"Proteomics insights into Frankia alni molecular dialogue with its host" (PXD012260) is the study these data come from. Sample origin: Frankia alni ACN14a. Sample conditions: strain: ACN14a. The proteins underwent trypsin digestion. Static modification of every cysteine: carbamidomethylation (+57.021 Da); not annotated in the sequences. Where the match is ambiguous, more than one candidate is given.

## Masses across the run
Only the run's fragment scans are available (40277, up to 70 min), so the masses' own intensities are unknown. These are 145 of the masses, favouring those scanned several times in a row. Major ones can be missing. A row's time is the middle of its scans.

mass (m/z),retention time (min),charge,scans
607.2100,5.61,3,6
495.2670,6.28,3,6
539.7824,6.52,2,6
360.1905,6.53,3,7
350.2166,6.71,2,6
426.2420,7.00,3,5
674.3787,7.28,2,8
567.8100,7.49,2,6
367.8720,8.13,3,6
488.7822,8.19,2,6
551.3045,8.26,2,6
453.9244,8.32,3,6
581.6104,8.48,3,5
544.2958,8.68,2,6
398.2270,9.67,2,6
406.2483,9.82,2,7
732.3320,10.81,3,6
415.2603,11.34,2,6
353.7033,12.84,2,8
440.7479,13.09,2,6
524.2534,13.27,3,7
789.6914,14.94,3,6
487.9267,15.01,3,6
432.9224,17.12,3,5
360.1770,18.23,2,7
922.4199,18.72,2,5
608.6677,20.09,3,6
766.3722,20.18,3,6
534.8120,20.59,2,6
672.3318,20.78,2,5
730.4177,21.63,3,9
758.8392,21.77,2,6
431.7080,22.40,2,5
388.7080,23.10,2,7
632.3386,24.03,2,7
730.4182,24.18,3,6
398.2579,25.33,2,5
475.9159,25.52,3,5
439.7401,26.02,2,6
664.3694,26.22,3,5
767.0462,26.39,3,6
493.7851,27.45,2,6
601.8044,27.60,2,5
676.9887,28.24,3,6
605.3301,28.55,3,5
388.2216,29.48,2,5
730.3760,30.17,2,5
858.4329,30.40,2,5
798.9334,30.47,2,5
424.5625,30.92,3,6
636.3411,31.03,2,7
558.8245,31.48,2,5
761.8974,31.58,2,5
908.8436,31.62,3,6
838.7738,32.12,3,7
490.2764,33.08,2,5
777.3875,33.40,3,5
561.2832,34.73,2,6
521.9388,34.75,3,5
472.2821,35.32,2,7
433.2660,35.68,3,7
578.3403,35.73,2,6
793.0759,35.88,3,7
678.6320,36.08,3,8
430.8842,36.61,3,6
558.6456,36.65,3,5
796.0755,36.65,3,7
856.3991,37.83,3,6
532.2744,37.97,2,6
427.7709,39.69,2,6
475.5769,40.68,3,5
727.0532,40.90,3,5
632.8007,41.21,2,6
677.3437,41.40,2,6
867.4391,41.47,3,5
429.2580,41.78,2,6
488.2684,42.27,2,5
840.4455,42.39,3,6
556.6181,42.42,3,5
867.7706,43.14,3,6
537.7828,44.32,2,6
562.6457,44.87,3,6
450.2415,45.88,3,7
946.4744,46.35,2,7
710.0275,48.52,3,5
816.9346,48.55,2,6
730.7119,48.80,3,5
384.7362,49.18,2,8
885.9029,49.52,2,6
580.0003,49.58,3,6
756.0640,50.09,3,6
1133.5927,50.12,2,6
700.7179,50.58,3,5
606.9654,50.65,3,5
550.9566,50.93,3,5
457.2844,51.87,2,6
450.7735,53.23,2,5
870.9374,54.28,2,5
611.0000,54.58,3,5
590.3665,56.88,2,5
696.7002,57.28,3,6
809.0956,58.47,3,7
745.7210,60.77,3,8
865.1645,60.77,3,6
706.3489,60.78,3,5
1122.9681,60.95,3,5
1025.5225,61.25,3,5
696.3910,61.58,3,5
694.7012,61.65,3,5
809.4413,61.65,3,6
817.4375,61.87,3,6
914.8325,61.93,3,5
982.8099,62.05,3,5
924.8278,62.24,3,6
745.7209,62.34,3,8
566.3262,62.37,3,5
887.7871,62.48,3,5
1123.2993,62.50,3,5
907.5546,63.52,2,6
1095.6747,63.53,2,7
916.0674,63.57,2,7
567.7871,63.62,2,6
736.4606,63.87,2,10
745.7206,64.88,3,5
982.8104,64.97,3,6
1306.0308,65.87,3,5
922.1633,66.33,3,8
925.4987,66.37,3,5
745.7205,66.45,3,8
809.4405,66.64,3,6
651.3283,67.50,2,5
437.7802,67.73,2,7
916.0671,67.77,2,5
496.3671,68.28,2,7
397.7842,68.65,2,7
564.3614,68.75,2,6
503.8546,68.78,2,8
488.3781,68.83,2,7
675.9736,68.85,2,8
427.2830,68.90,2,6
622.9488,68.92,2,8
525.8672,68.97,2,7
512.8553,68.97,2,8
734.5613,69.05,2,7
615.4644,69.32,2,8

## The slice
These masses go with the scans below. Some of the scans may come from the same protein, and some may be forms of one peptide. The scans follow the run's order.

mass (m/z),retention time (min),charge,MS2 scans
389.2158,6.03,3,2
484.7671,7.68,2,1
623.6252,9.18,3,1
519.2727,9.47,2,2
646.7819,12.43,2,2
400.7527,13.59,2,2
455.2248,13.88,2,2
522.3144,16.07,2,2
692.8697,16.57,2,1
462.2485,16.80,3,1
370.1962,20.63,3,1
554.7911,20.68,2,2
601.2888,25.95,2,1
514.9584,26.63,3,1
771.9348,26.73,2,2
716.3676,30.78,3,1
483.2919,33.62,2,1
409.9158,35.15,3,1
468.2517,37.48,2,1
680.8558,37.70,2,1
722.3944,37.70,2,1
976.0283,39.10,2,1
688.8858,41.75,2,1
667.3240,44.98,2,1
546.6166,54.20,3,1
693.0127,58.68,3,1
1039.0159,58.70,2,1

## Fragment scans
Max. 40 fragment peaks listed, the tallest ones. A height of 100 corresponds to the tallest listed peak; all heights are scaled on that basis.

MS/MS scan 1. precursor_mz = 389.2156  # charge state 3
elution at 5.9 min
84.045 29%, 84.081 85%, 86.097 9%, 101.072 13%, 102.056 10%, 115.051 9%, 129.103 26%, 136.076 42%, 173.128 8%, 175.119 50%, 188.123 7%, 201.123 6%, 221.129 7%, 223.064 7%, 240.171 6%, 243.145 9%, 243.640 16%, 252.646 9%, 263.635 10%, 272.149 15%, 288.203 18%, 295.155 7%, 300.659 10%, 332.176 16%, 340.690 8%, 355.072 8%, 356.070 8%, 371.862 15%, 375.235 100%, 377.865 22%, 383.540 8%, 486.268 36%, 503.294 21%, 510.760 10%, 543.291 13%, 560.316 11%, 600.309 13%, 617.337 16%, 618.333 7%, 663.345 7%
Labelled peaks: y1 (175.119), y2 (288.203), y3 (375.235), y3^2+ (188.123), y4 (503.294), y5 (560.316), y6 (617.337), b2^2+ (129.103), b6 (663.345), b6^2+ (332.176), y4-NH3 (486.268), y4-H2O^2+ (243.145), y4-NH3^2+ (243.640), y5-NH3 (543.291), y5-NH3^2+ (272.149), y6-NH3 (600.309), y6-NH3^2+ (300.659), y9-NH3^2+ (510.760), b2-NH3 (240.171), b5-NH3^2+ (295.155), precursor-NH3^3+ (383.540), int. GG (115.051), int. SI-CO (173.128), int. SI (201.123), immonium E-H2O (84.045), immonium K-NH3 (84.081), immonium L/I (86.097), immonium Q (101.072), immonium E (102.056), immonium Y (136.076)
Candidates, best first:
1. KKYEGGQSIR (secure, 99%)
Source protein: Transcriptional regulator (FRAAL4541, Q0RH50)

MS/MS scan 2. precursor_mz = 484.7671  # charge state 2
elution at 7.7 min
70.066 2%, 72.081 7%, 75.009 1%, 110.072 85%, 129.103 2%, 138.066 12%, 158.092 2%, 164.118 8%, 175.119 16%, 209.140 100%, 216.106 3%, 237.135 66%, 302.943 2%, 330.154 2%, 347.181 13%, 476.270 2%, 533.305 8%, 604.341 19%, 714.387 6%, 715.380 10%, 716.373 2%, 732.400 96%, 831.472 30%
Labelled peaks: y1 (175.119), y5 (533.305), y6 (604.341), y7 (732.400), y8 (831.472), b2 (237.135), y1-NH3 (158.092), y7-H2O (714.387), y7-NH3 (715.380), b3-H2O (347.181), a2 (209.140), immonium V (72.081), immonium H (110.072)
Candidates, best first:
1. HVQASTVAR (secure, 99%)
Source protein: non-specific serine/threonine protein kinase (FRAAL0755, Q0RSN4)

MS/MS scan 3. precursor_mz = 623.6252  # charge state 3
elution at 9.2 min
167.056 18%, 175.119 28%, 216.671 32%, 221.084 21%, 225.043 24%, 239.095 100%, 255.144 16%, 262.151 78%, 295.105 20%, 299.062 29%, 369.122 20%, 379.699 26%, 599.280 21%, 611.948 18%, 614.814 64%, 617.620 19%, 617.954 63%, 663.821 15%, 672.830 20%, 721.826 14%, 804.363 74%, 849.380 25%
Labelled peaks: y1 (175.119), y2 (262.151), y6^2+ (379.699), b15^2+ (804.363), y11-NH3^2+ (663.821), y15-NH3^2+ (849.380), precursor-H2O^3+ (617.620), precursor-NH3^3+ (617.954)
Candidates, best first:
1. GPGAQDAENRDRNPESR (uncertain, 60%)
Source protein: non-specific serine/threonine protein kinase (FRAAL0755, Q0RSN4), if the peptide is right

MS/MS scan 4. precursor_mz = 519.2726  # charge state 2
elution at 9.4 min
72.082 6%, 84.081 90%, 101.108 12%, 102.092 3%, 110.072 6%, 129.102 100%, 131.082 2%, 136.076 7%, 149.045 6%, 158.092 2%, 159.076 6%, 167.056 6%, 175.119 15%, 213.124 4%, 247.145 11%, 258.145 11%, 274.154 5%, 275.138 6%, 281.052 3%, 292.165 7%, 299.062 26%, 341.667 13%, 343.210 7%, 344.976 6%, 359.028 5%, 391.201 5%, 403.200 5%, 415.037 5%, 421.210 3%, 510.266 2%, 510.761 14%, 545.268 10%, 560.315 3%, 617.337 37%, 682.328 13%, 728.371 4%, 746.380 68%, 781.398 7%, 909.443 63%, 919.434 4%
Compared with scan 1, this peptide measures about 128.09 Da lighter. Shared peaks include scan 1's y1, y5 and y6.
Labelled peaks: y1 (175.119), y5 (560.315), y6 (617.337), y7 (746.380), y8 (909.443), b2 (292.165), b3 (421.210), y1-NH3 (158.092), y7-H2O (728.371), b2-H2O (274.154), b2-NH3 (275.138), b3-H2O (403.200), a1 (101.108), precursor-H2O^2+ (510.266), precursor-NH3^2+ (510.761), immonium K-NH3 (84.081), immonium Y (136.076)
Candidates, best first:
1. KYEGGQSIR (secure, 99%)
Source protein: Transcriptional regulator (FRAAL4541, Q0RH50)
Probably co-isolated: SAVVHSDAPR/2 at m/z 519.77, with b2 (159.076), b3 (258.145), y3 (343.210), y5 (545.268), y6 (682.328), y7 (781.398)

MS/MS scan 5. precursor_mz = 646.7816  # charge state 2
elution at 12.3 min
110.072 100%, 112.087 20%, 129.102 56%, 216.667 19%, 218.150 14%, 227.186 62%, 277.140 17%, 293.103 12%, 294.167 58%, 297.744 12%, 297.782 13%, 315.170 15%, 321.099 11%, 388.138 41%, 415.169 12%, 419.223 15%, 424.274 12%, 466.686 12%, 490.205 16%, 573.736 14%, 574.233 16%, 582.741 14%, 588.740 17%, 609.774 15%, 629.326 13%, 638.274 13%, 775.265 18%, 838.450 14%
Labelled peaks: no ion series assigned
Candidates, best first: unknown

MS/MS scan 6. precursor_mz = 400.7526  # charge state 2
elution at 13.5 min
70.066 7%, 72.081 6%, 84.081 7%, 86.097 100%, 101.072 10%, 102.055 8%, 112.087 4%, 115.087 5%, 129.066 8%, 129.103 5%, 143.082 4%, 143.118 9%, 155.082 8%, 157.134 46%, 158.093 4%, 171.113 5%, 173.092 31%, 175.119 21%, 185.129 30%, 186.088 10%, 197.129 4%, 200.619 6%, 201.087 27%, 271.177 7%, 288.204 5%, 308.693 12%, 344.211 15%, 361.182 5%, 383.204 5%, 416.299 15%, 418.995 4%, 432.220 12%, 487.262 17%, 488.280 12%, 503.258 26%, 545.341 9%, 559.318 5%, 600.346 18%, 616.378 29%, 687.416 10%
Labelled peaks: y1 (175.119), y4 (545.341), y5 (616.378), y5^2+ (308.693), y6 (687.416), y6^2+ (344.211), b2 (185.129), y1-NH3 (158.093), a2 (157.134), int. AA-CO (115.087), int. AA (143.082), immonium K-NH3 (84.081), immonium L/I (86.097), immonium E (102.055), immonium R-NH3 (112.087)
Candidates, best first:
1. LAAIEKR (uncertain, 60%)
2. LAAELRK (outside chance, 10%)
Source protein: Enzyme putative FAD/NAD(P)-binding domain (FRAAL4528, Q0RH63), if the peptide is right

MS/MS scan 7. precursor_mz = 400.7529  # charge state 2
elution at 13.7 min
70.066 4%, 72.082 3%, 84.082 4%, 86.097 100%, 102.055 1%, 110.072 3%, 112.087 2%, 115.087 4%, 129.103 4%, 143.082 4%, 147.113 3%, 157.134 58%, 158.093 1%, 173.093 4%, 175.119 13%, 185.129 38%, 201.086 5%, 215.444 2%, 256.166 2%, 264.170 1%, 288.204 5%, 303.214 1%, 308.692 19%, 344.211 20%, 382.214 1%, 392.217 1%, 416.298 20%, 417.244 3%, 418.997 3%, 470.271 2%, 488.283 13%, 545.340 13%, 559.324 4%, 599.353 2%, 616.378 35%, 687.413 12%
Labelled peaks: y1 (147.113), y2 (303.214), y3 (416.298), y4 (545.340), y5 (616.378), y5^2+ (308.692), y6 (687.413), y6^2+ (344.211), b2 (185.129), b3 (256.166), y1-H2O (129.103), y4-H2O^2+ (264.170), y5-NH3 (599.353), a2 (157.134), int. AA-CO (115.087), int. AA (143.082), int. AE-CO (173.093), int. AE (201.086), int. AELR (470.271), immonium K-NH3 (84.082), immonium L/I (86.097), immonium E (102.055), immonium R-NH3 (112.087)
Candidates, best first:
1. LAAELRK (probable, 95%)
2. LAAIEKR (outside chance, 5%)
Source protein: Transcriptional regulator (FRAAL4541, Q0RH50)

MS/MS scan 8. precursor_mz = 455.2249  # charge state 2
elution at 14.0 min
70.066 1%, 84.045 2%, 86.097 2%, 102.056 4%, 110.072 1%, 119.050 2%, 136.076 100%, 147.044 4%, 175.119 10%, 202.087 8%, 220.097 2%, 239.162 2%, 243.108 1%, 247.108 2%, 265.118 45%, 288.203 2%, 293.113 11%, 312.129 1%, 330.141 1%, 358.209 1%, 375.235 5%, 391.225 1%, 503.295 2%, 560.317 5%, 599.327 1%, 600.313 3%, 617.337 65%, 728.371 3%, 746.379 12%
Relative to scan 4, this peptide measures about 128.10 Da lighter. The peaks in common include that scan's y1, y5, y6 and y7. Moved by the same mass: scan 4's b3 to 293.113 (b2 here).
Labelled peaks: y1 (175.119), y2 (288.203), y3 (375.235), y4 (503.295), y5 (560.317), y6 (617.337), y7 (746.379), b2 (293.113), y3-NH3 (358.209), y6-H2O (599.327), y6-NH3 (600.313), y7-H2O (728.371), a2 (265.118), int. GGQ (243.108), int. GGQS (330.141), immonium E-H2O (84.045), immonium L/I (86.097), immonium E (102.056), immonium Y (136.076)
Candidates, best first:
1. YEGGQSIR (secure, 99%)
Source protein: Transcriptional regulator (FRAAL4541, Q0RH50)

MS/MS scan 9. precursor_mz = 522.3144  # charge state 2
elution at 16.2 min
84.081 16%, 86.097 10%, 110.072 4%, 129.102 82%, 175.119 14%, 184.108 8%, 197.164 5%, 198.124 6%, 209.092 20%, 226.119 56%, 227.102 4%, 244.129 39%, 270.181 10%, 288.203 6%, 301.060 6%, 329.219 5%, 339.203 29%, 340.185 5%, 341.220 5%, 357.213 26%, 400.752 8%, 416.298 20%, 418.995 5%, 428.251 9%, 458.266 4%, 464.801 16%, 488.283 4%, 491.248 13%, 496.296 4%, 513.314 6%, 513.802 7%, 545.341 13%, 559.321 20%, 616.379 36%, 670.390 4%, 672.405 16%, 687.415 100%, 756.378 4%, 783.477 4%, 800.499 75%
Relative to scan 7, the neutral mass is about 243.12 Da heavier. Shared peaks include scan 7's y3, y4, y5 and y6. Moved by the same mass: that scan's b2 to 428.251 (b4 here).
Labelled peaks: y3 (416.298), y4 (545.341), y5 (616.379), y6 (687.415), y7 (800.499), y7^2+ (400.752), y8^2+ (464.801), b2 (244.129), b3 (357.213), b4 (428.251), y1-H2O (129.102), y6-NH3 (670.390), y7-NH3 (783.477), b2-H2O (226.119), b2-NH3 (227.102), b3-H2O (339.203), b3-NH3 (340.185), a3 (329.219), precursor-H2O^2+ (513.314), precursor-NH3^2+ (513.802), immonium K-NH3 (84.081), immonium L/I (86.097)
Candidates, best first:
1. DKLAAELRK (secure, 99%)
Source protein: Transcriptional regulator (FRAAL4541, Q0RH50)

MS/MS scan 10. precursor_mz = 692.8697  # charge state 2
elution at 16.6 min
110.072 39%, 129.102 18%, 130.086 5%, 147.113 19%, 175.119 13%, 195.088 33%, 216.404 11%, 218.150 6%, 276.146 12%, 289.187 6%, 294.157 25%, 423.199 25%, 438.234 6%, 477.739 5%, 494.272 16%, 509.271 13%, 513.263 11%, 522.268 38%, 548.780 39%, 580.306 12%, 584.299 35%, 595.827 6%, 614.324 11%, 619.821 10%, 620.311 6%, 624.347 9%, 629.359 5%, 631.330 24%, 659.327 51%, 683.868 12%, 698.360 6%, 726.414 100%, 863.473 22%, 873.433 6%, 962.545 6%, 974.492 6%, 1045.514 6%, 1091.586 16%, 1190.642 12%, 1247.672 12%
Labelled peaks: y1 (147.113), y2 (218.150), y3 (289.187), y7 (629.359), y8 (726.414), y9 (863.473), y10 (962.545), y11 (1091.586), y12 (1190.642), y12^2+ (595.827), y13 (1247.672), y13^2+ (624.347), b2 (195.088), b3 (294.157), b4 (423.199), b5 (522.268), b6 (659.327), b9^2+ (477.739), b10^2+ (513.263), b11^2+ (548.780), b12^2+ (584.299), b13^2+ (619.821), y1-H2O (129.102), y1-NH3 (130.086), b3-H2O (276.146), a5 (494.272), a6 (631.330), precursor-H2O^2+ (683.868), int. PPTAA (438.234), int. PPTAAA (509.271), immonium H (110.072)
Candidates, best first:
1. HGVEVHPPTAAAAK (secure, 99%)
Source protein: Pyrroline-5-carboxylate reductase (proC, Q0RS26)

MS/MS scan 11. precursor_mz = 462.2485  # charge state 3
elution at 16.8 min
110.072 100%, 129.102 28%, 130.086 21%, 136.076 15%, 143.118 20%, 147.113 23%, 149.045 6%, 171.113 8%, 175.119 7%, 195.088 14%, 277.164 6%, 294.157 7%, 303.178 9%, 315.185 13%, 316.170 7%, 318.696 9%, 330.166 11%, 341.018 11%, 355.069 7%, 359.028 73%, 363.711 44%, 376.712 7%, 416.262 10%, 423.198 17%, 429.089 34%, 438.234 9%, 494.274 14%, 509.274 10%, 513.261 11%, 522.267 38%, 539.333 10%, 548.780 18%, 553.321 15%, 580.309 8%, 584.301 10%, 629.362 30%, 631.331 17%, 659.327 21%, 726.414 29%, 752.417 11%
Same neutral mass as scan 10, in a different charge state and at about the same time. Shared peaks include that scan's b5, b6, b10^2+, b11^2+, b12^2+, y1, y7 and y8.
Labelled peaks: y1 (147.113), y7 (629.362), y7^2+ (315.185), y8 (726.414), y8^2+ (363.711), b2 (195.088), b3 (294.157), b4 (423.198), b5 (522.267), b6 (659.327), b6^2+ (330.166), b10^2+ (513.261), b11^2+ (548.780), b12^2+ (584.301), y1-H2O (129.102), y1-NH3 (130.086), a5 (494.274), a6 (631.331), int. PPTAA (438.234), int. PPTAAA (509.274), immonium H (110.072)
Candidates, best first:
1. HGVEVHPPTAAAAK (secure, 99%)
Source protein: Pyrroline-5-carboxylate reductase (proC, Q0RS26)

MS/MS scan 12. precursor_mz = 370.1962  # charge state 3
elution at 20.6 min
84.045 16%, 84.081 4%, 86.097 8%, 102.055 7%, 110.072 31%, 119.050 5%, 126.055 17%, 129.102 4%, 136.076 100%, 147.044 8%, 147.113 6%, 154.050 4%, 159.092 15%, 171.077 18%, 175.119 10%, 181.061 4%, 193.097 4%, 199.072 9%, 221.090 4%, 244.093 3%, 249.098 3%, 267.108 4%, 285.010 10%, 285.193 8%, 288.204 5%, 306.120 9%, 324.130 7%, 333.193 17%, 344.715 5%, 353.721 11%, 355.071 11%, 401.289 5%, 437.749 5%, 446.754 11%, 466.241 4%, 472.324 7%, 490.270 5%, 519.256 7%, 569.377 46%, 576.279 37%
Labelled peaks: y1 (175.119), y2 (288.204), y3 (401.289), y4 (472.324), y5 (569.377), y5^2+ (285.193), y6^2+ (353.721), y8^2+ (446.754), y9^2+ (490.270), y8-H2O^2+ (437.749), b2-H2O (199.072), a1 (102.055), int. GEH-H2O (306.120), int. GEH (324.130), immonium E-H2O (84.045), immonium L/I (86.097), immonium H (110.072)
Candidates, best first:
1. ESGEHPALLR (secure, 99%)
Source protein: Pyrroline-5-carboxylate reductase (proC, Q0RS26)

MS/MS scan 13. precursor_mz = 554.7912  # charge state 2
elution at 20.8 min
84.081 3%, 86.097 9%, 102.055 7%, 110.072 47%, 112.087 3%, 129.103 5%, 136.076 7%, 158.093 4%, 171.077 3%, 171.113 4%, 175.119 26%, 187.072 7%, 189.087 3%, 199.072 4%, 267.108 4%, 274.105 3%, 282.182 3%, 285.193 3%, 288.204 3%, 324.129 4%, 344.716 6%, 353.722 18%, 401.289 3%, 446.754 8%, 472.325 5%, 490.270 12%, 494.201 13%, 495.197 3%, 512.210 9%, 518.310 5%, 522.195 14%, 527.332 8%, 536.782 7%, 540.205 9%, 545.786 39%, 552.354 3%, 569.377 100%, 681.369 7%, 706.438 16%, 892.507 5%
Same neutral mass as scan 12, in a different charge state and at about the same time. Recurring here: scan 12's y2, y3, y4, y5, y5^2+, y6^2+, y8^2+ and y9^2+.
Labelled peaks: y1 (175.119), y2 (288.204), y3 (401.289), y4 (472.325), y5 (569.377), y5^2+ (285.193), y6 (706.438), y6^2+ (353.722), y8 (892.507), y8^2+ (446.754), y9^2+ (490.270), b3 (274.105), b5 (540.205), y1-NH3 (158.093), y5-NH3 (552.354), b2-H2O (199.072), b5-H2O (522.195), a1 (102.055), a2 (189.087), a5 (512.210), precursor-H2O^2+ (545.786), int. GE (187.072), int. EH (267.108), int. PAL (282.182), int. GEH (324.129), immonium L/I (86.097), immonium H (110.072), immonium R-NH3 (112.087)
Candidates, best first:
1. ESGEHPALLR (secure, 99%)
Source protein: Pyrroline-5-carboxylate reductase (proC, Q0RS26)

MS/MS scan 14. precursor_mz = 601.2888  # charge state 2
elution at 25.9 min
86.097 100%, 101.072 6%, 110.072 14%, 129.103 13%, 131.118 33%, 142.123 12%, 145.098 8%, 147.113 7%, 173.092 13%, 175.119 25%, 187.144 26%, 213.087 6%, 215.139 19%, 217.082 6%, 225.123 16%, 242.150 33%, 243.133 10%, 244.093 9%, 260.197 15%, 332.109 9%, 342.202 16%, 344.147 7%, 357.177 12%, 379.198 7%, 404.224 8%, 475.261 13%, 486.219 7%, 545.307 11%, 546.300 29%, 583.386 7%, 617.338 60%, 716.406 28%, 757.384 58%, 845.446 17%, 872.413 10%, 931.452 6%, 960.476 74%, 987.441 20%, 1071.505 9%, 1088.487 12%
Labelled peaks: y1 (175.119), y4 (545.307), y6 (757.384), y6^2+ (379.198), y7 (872.413), y8 (987.441), y9 (1088.487), b2 (215.139), a2 (187.144), int. TDD (332.109), immonium L/I (86.097), immonium Q (101.072)
Candidates, best first:
1. ITDDPDEQLR (secure, 99%)
Source protein: TetR-family transcriptional represor (FRAAL6305, Q0RC99)
Probably co-isolated: LQDEVAAATAGR/2 at m/z 601.31, with b2 (242.150), b3 (357.177), y4 (404.224), y5 (475.261), b4 (486.219), y6 (546.300), y7 (617.338), y8 (716.406), y9 (845.446), y10 (960.476)

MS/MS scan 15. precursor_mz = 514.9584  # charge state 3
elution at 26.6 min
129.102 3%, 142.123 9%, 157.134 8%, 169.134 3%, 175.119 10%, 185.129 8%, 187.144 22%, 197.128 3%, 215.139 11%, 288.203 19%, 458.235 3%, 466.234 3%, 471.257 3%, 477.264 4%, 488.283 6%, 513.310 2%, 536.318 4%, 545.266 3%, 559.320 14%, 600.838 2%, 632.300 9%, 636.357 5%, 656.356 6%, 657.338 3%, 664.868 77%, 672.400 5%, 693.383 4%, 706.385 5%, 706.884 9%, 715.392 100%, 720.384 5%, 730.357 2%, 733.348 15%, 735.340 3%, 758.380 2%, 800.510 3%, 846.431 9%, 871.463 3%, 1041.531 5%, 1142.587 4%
Labelled peaks: y1 (175.119), y2 (288.203), y4 (488.283), y5 (559.320), y6 (672.400), y9^2+ (536.318), y10^2+ (600.838), y11^2+ (636.357), y12^2+ (664.868), y13^2+ (715.392), y13^3+ (477.264), b2 (215.139), b8 (871.463), y4-NH3 (471.257), y12-NH3^2+ (656.356), y13-H2O^2+ (706.385), y13-NH3^2+ (706.884), b2-H2O (197.128), a2 (187.144), int. LA-CO (157.134), int. LA (185.129)
Candidates, best first:
1. ITGAERDKLAAELR (secure, 99%)
Source protein: Transcriptional regulator (FRAAL4541, Q0RH50)

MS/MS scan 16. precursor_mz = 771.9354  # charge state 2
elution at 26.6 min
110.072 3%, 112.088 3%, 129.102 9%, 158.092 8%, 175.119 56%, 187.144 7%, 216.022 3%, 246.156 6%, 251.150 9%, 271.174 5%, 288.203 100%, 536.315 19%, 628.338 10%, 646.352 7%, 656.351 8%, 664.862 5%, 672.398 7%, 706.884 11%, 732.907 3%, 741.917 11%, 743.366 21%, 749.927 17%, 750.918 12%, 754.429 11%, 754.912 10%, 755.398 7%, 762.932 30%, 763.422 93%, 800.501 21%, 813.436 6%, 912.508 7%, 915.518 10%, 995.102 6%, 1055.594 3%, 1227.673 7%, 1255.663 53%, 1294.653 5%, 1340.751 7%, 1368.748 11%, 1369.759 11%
The same neutral mass as scan 15, in a different charge state and at about the same time. Shared peaks include scan 15's y1, y2, y6, y9^2+ and y12^2+.
Labelled peaks: y1 (175.119), y2 (288.203), y6 (672.398), y7 (800.501), y8 (915.518), y9^2+ (536.315), y12^2+ (664.862), b6 (628.338), b7 (743.366), b10 (1055.594), b12 (1255.663), b13 (1368.748), y1-NH3 (158.092), y2-NH3 (271.174), y12-NH3^2+ (656.351), y13-NH3^2+ (706.884), a2 (187.144), a12 (1227.673), a13 (1340.751), precursor-H2O^2+ (762.932), precursor-NH3^2+ (763.422), immonium R-NH3 (112.088), b13 M+1 (1369.759)
Candidates, best first:
1. ITGAERDKLAAELR (secure, 99%)
Source protein: Transcriptional regulator (FRAAL4541, Q0RH50)

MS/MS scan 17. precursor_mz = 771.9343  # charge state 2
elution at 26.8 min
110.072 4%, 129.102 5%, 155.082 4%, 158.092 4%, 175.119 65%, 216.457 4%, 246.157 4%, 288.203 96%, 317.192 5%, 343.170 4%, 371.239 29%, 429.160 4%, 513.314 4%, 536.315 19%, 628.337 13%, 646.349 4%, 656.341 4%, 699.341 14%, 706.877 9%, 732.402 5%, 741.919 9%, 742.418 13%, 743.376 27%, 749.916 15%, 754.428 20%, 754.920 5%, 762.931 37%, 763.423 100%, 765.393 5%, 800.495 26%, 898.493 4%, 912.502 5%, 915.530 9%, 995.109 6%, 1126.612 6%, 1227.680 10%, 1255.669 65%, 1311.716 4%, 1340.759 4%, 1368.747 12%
The same neutral mass as scan 15, at another charge and at about the same time. The peaks in common include that scan's y1, y2 and y9^2+.
Labelled peaks: y1 (175.119), y2 (288.203), y7 (800.495), y8 (915.530), y9^2+ (536.315), b6 (628.337), b7 (743.376), b11 (1126.612), b12 (1255.669), b13 (1368.747), y1-NH3 (158.092), y8-NH3 (898.493), y12-NH3 (1311.716), y13-NH3^2+ (706.877), a13 (1340.759), precursor-H2O^2+ (762.931), precursor-NH3^2+ (763.423), int. RDKL (513.314)
Candidates, best first:
1. ITGAERDKLAAELR (probable, 90%)
Source protein: Transcriptional regulator (FRAAL4541, Q0RH50)

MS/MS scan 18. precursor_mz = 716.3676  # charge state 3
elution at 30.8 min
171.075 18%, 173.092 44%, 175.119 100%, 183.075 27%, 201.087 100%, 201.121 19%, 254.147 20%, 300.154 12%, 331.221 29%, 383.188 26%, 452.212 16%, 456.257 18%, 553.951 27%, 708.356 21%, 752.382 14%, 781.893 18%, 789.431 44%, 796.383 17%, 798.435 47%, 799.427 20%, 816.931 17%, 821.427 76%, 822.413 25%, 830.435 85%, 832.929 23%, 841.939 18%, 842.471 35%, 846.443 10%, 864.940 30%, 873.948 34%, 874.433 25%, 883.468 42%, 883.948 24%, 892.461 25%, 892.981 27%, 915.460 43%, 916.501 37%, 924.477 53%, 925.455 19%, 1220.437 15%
Labelled peaks: y1 (175.119), y2 (331.221), y15^2+ (830.435), y16^2+ (873.948), y17^2+ (924.477), b2 (201.087), b3 (300.154), y15-CH4SO^2+ (798.435), y15-H2O^2+ (821.427), y16-H2O^2+ (864.940), y17-H2O^2+ (915.460), b2-H2O (183.075), b4-H2O (383.188), b9-H2O (796.383), a2 (173.092)
Candidates, best first:
1. EAVTSPAGTTVAALREM(+15.99)DRR (probable, 90%)
Source protein: Pyrroline-5-carboxylate reductase (proC, Q0RS26)

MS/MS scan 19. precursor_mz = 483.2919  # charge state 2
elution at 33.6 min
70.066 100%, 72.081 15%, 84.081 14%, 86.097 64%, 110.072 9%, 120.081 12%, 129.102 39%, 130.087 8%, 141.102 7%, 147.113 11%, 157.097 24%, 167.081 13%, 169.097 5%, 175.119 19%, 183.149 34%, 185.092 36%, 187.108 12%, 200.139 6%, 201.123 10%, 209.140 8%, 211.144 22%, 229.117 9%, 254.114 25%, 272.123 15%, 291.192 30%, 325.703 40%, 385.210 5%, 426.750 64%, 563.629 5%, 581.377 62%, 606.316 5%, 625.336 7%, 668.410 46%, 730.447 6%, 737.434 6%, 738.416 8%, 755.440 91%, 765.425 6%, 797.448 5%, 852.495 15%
Labelled peaks: y1 (175.119), y5 (581.377), y5^2+ (291.192), y6 (668.410), y7 (755.440), y8 (852.495), y8^2+ (426.750), b2 (211.144), b4 (385.210), y6-H2O^2+ (325.703), y7-H2O (737.434), y7-NH3 (738.416), a2 (183.149), int. PS-CO (157.097), int. PS-H2O (167.081), int. PS (185.092), int. PSS-H2O (254.114), int. PSS (272.123), immonium P (70.066), immonium V (72.081), immonium L/I (86.097)
Candidates, best first:
1. LPSSPPVIR (secure, 99%)
Source protein: Pyrroline-5-carboxylate reductase (proC, Q0RS26)

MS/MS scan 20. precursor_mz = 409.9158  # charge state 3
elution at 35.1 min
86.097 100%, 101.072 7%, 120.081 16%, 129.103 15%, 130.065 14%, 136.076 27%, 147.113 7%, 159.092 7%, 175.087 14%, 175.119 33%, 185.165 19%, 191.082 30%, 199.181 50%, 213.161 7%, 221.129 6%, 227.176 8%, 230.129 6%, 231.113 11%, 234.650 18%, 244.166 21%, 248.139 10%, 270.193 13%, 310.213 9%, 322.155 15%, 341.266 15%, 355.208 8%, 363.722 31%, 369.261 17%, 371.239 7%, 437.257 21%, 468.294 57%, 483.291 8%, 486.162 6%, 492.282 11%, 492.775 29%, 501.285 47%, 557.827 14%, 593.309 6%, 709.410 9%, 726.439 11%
Labelled peaks: y1 (175.119), y6 (726.439), y6^2+ (363.722), y7^2+ (437.257), y8^2+ (501.285), y9^2+ (557.827), b2 (227.176), y6-NH3^2+ (355.208), y8-NH3^2+ (492.775), b6-H2O (709.410), a2 (199.181), immonium L/I (86.097), immonium Q (101.072), immonium F (120.081)
Candidates, best first:
1. LIQFPQAVRR (secure, 99%)
Source protein: Glutamate permease (gltK, Q0RDW8)

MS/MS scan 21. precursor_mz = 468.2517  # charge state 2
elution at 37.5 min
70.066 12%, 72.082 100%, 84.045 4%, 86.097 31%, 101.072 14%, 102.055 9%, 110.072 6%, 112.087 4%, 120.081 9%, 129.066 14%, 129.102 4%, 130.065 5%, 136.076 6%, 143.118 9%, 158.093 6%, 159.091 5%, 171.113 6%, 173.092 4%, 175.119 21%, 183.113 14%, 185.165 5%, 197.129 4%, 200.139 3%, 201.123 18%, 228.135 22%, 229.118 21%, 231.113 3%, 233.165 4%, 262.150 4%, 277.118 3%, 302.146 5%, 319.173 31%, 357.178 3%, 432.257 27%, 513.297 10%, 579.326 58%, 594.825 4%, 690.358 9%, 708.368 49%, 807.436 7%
Labelled peaks: y1 (175.119), y2 (262.150), y3 (319.173), y4 (432.257), y5 (579.326), y6 (708.368), y7 (807.436), b2 (129.066), b3 (228.135), b4 (357.178), y1-NH3 (158.093), y3-NH3 (302.146), y6-H2O (690.358), a2 (101.072), a3 (200.139), int. AV-CO (143.118), int. AV (171.113), int. VE-CO (201.123), int. VE (229.118), int. EF (277.118), immonium V (72.082), immonium E-H2O (84.045), immonium L/I (86.097), immonium E (102.055), immonium R-NH3 (112.087), immonium F (120.081)
Candidates, best first:
1. GAVEFLGSR (secure, 99%)
Source protein: Glutamate permease (gltK, Q0RDW8)

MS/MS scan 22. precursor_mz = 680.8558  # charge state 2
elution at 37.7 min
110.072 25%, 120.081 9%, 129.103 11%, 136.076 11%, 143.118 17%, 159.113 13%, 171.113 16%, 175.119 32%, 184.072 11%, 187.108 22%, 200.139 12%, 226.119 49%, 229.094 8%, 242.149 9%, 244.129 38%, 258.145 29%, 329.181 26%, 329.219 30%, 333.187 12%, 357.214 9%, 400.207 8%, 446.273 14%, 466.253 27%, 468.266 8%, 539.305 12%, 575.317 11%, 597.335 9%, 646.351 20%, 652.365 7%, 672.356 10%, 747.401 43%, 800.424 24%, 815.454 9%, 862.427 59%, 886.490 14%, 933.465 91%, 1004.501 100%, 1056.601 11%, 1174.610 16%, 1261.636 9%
Labelled peaks: y1 (175.119), y3 (333.187), y4 (446.273), y5 (575.317), y6 (646.351), y7 (747.401), y8 (862.427), y9 (933.465), y10 (1004.501), y12 (1174.610), y13 (1261.636), b2 (187.108), b3 (244.129), b4 (357.214), b3-H2O (226.119), a2 (159.113), a4 (329.219), int. GL-CO (143.118), int. GL (171.113), int. GLA (242.149), int. SGL (258.145), int. SGLA (329.181)
Candidates, best first:
1. VSGLAADTAELSAR (secure, 99%)
Source protein: Uncharacterized protein (FRAAL2882, Q0RLS8)

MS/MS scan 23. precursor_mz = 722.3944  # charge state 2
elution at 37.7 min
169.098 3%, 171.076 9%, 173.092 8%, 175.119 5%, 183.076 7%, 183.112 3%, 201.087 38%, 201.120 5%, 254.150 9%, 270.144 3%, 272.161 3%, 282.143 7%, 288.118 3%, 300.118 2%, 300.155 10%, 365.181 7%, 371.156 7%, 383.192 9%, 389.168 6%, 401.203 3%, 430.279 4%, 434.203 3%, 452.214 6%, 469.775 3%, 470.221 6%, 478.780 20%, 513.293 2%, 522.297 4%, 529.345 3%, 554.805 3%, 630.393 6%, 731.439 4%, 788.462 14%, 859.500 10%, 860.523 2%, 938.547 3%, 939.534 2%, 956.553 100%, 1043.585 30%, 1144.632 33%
Compared with scan 18, this peptide measures about 703.31 Da lighter. The peaks in common include scan 18's b2, b3 and y1. Moved by the same mass, divided by the ion's charge: that scan's y15^2+ to 478.780 (y10^2+ here), y16^2+ to 522.297 (y11^2+ here).
Labelled peaks: y1 (175.119), y4 (430.279), y5 (529.345), y6 (630.393), y7 (731.439), y8 (788.462), y9 (859.500), y10 (956.553), y10^2+ (478.780), y11 (1043.585), y11^2+ (522.297), y12 (1144.632), b2 (201.087), b3 (300.155), b4 (401.203), y10-H2O (938.547), y10-NH3 (939.534), y10-H2O^2+ (469.775), y11-H2O^2+ (513.293), b2-H2O (183.076), b3-H2O (282.143), b4-H2O (383.192), b5-H2O (470.221), a2 (173.092), a3 (272.161), int. PA (169.098)
Candidates, best first:
1. EAVTSPAGTTVAALR (secure, 99%)
Source protein: Pyrroline-5-carboxylate reductase (proC, Q0RS26)

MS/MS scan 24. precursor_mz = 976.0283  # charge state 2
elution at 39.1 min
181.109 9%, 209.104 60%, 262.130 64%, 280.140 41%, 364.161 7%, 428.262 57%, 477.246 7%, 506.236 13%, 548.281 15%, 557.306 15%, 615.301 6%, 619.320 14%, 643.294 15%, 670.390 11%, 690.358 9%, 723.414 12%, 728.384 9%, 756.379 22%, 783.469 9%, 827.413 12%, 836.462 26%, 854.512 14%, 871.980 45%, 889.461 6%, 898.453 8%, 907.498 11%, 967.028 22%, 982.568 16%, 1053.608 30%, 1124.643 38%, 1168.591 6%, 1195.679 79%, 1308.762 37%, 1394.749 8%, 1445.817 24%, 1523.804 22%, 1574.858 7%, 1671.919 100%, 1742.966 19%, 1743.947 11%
Labelled peaks: y4 (428.262), y5 (557.306), y6 (670.390), y7 (783.469), y8 (854.512), y9 (982.568), y10 (1053.608), y11 (1124.643), y12 (1195.679), y13 (1308.762), y14 (1445.817), y14^2+ (723.414), y15 (1574.858), y16 (1671.919), y16^2+ (836.462), y17 (1742.966), y17^2+ (871.980), y18^2+ (907.498), b2 (209.104), b3 (280.140), b5 (506.236), b6 (643.294), b7 (756.379), b8 (827.413), b9 (898.453), b12 (1168.591), b14 (1394.749), b15 (1523.804), b3-H2O (262.130), a2 (181.109), a6 (615.301), a7 (728.384), precursor-H2O^2+ (967.028), int. PEH (364.161), int. PEHL (477.246), int. PEHLA (548.281), int. PEHLAA (619.320)
Candidates, best first:
1. HAAPEHLAAAQALLEPVGR (secure, 99%)
Source protein: Pyrroline-5-carboxylate reductase (proC, Q0RS26)

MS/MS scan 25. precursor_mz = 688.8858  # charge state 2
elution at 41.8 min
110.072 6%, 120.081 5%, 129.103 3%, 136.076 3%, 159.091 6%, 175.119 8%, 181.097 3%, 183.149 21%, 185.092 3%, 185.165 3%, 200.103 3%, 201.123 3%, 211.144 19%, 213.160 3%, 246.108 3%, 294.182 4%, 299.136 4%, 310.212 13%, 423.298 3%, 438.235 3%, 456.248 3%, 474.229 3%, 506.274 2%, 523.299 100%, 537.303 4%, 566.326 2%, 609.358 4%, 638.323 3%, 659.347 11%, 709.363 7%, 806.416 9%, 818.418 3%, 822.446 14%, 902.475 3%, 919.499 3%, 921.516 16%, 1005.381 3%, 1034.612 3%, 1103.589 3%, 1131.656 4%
Labelled peaks: y1 (175.119), y5 (523.299), y6 (638.323), y7 (709.363), y8 (822.446), y9 (921.516), y10 (1034.612), y11 (1131.656), y11^2+ (566.326), b3 (246.108), b5 (456.248), y5-NH3 (506.274), b5-H2O (438.235), b6-H2O (537.303), int. PI-CO (183.149), int. IV-CO (185.165), int. PI (211.144), int. IV (213.160), int. PIV (310.212), int. PIVL (423.298), int. PIVLAD (609.358)
Candidates, best first:
1. SGTPIVLADPPGPR (probable, 90%)
Source protein: Glutamate permease (gltK, Q0RDW8)

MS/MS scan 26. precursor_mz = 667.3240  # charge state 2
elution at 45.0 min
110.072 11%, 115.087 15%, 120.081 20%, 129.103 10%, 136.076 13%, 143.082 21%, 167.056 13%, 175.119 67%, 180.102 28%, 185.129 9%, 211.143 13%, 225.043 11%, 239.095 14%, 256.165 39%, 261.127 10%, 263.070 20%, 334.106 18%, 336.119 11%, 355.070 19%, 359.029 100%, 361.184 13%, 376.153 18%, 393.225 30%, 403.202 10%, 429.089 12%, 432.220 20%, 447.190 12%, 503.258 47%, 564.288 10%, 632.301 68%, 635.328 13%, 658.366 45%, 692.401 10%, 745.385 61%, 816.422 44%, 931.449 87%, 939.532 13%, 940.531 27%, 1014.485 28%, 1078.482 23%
Labelled peaks: y1 (175.119), y3 (361.184), y4 (432.220), y5 (503.258), y6 (632.301), y7 (745.385), y8 (816.422), y9 (931.449), y10 (1078.482), b2 (143.082), b3 (256.165), b4 (403.202), y10-CH4SO (1014.485), a2 (115.087), precursor-CH4SO^2+ (635.328), int. AL (185.129), int. LM(+15.99) (261.127), int. M(+15.99)D (263.070), int. M(+15.99)DA (334.106), int. LM(+15.99)D (376.153), int. ALM(+15.99)D (447.190)
Candidates, best first:
1. AALM(+15.99)DALEAAADR (secure, 99%)
Source protein: Pyrroline-5-carboxylate reductase (proC, Q0RS26)

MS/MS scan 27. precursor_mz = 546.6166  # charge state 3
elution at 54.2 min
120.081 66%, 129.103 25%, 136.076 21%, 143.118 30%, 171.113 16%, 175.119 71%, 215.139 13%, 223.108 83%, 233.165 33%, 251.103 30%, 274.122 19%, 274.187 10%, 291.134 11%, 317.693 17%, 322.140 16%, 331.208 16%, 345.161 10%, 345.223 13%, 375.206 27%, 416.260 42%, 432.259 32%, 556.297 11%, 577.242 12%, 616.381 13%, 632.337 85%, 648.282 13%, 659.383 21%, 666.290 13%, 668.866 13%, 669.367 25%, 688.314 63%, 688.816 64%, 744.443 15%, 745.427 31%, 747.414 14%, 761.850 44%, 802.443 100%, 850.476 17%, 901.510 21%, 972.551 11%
Labelled peaks: y1 (175.119), y2 (274.187), y3 (345.223), y4 (416.260), y6 (632.337), y7 (745.427), y8 (802.443), y9 (901.510), y10 (972.551), b2 (251.103), b3 (322.140), b7 (666.290), b6-H2O (577.242), b7-H2O (648.282), a2 (223.108), int. AV-CO (143.118), int. AV (171.113), int. AAM (274.122), int. AAMA (345.161), immonium Y (136.076)
Candidates, best first:
1. SYAAMAAAVGLSEAAVR (secure, 99%)
Source protein: Transcriptional regulatory protein (FRAAL6025, Q0RD25)

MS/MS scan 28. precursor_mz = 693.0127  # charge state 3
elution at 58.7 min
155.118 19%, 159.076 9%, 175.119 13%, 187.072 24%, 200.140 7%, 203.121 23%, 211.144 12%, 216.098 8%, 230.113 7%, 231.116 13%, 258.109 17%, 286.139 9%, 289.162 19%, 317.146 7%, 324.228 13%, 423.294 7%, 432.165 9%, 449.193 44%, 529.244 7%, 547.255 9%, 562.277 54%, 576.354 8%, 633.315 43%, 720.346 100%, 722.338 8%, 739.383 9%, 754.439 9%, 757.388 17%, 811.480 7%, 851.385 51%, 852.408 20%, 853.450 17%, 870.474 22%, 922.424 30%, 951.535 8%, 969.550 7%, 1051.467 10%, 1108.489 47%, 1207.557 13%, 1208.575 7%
Labelled peaks: y1 (175.119), y3 (289.162), y4 (449.193), y5 (562.277), y6 (633.315), y7 (720.346), y8 (851.385), y9 (922.424), y10 (1051.467), y11 (1108.489), y12 (1207.557), b2 (231.116), b5 (547.255), b7 (757.388), b8 (870.474), b9 (969.550), y4-NH3 (432.165), b5-H2O (529.244), b7-H2O (739.383), b8-NH3 (853.450), b9-H2O (951.535), a2 (203.121), int. SA (159.076), int. GE (187.072), int. PL (211.144), int. TN (216.098), int. GEA (258.109), int. VGE (286.139), int. TNT (317.146), int. PLL (324.228), int. PLLV (423.294)
Candidates, best first:
1. VMTNTPLLVGEAMSAICGGR (secure, 99%)
Source protein: Pyrroline-5-carboxylate reductase (proC, Q0RS26)

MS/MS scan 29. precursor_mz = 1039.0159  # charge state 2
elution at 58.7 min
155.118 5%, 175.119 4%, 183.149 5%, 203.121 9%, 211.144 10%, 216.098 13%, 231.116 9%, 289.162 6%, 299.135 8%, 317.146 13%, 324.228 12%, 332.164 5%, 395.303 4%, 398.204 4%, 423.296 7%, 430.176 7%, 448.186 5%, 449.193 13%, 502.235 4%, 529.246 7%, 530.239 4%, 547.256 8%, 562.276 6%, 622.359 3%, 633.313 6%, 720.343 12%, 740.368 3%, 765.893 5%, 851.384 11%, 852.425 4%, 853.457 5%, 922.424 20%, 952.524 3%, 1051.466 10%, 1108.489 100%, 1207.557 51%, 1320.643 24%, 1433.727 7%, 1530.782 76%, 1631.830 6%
The same neutral mass as scan 28, in a different charge state and at about the same time. The peaks in common include scan 28's y5, y6, y7, y8, y9, y10, y11 and y12.
Labelled peaks: y1 (175.119), y3 (289.162), y4 (449.193), y5 (562.276), y6 (633.313), y7 (720.343), y8 (851.384), y9 (922.424), y10 (1051.466), y11 (1108.489), y12 (1207.557), y13 (1320.643), y14 (1433.727), y15 (1530.782), y15^2+ (765.893), y16 (1631.830), b2 (231.116), b3 (332.164), b5 (547.256), b5-H2O (529.246), b7-NH3 (740.368), b8-NH3 (853.457), b9-NH3 (952.524), a2 (203.121), int. PL-CO (183.149), int. PL (211.144), int. TN (216.098), int. TNT-H2O (299.135), int. TNT (317.146), int. PLL (324.228), int. PLLV (423.296), int. MTNT (448.186)
Candidates, best first:
1. VMTNTPLLVGEAMSAICGGR (secure, 99%)
Source protein: Pyrroline-5-carboxylate reductase (proC, Q0RS26)

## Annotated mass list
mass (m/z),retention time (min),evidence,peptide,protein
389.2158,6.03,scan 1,KKYEGGQSIR,Transcriptional regulator (Q0RH50)
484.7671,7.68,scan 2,HVQASTVAR,non-specific serine/threonine protein kinase (Q0RSN4)
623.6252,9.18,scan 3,GPGAQDAENRDRNPESR (uncertain),"non-specific serine/threonine protein kinase (Q0RSN4), if the peptide is right"
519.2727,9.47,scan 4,KYEGGQSIR,Transcriptional regulator (Q0RH50)
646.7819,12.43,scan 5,unknown,-
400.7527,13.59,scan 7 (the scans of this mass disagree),LAAELRK,Transcriptional regulator (Q0RH50)
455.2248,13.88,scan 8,YEGGQSIR,Transcriptional regulator (Q0RH50)
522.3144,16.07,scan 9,DKLAAELRK,Transcriptional regulator (Q0RH50)
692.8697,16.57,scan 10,HGVEVHPPTAAAAK,proC
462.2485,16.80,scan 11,HGVEVHPPTAAAAK,proC
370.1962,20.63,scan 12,ESGEHPALLR,proC
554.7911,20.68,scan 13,ESGEHPALLR,proC
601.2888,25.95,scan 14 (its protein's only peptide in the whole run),ITDDPDEQLR,TetR-family transcriptional represor (Q0RC99) (rests on one peptide)
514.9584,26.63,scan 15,ITGAERDKLAAELR,Transcriptional regulator (Q0RH50)
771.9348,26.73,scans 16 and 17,ITGAERDKLAAELR,Transcriptional regulator (Q0RH50)
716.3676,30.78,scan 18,EAVTSPAGTTVAALREM(+15.99)DRR,proC
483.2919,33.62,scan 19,LPSSPPVIR,proC
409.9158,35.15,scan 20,LIQFPQAVRR,gltK
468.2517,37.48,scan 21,GAVEFLGSR,gltK
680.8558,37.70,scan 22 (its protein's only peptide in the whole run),VSGLAADTAELSAR,Uncharacterized protein (Q0RLS8) (rests on one peptide)
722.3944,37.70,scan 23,EAVTSPAGTTVAALR,proC
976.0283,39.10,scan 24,HAAPEHLAAAQALLEPVGR,proC
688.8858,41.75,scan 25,SGTPIVLADPPGPR,gltK
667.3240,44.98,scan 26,AALM(+15.99)DALEAAADR,proC
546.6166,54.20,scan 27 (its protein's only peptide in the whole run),SYAAMAAAVGLSEAAVR,Transcriptional regulatory protein (Q0RD25) (rests on one peptide)
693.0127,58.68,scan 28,VMTNTPLLVGEAMSAICGGR,proC
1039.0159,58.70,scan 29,VMTNTPLLVGEAMSAICGGR,proC

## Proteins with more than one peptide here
- Scans 1, 4, 7, 8, 9, 15, 16 and 17: 6 peptides of Transcriptional regulator (FRAAL4541, Q0RH50). These scans cover residues 10-33 of its 72 residues.
- Scans 10, 11, 12, 13, 18, 19, 23, 24, 26, 28 and 29: 8 peptides of Pyrroline-5-carboxylate reductase (proC, Q0RS26). These scans cover residues 41-54, 100-147, 208-237 and 241-253 of its 260 residues.
- Scans 20, 21 and 25: 3 peptides of Glutamate permease (gltK, Q0RDW8). These scans cover residues 2-15, 186-195 and 228-236 of its 305 residues.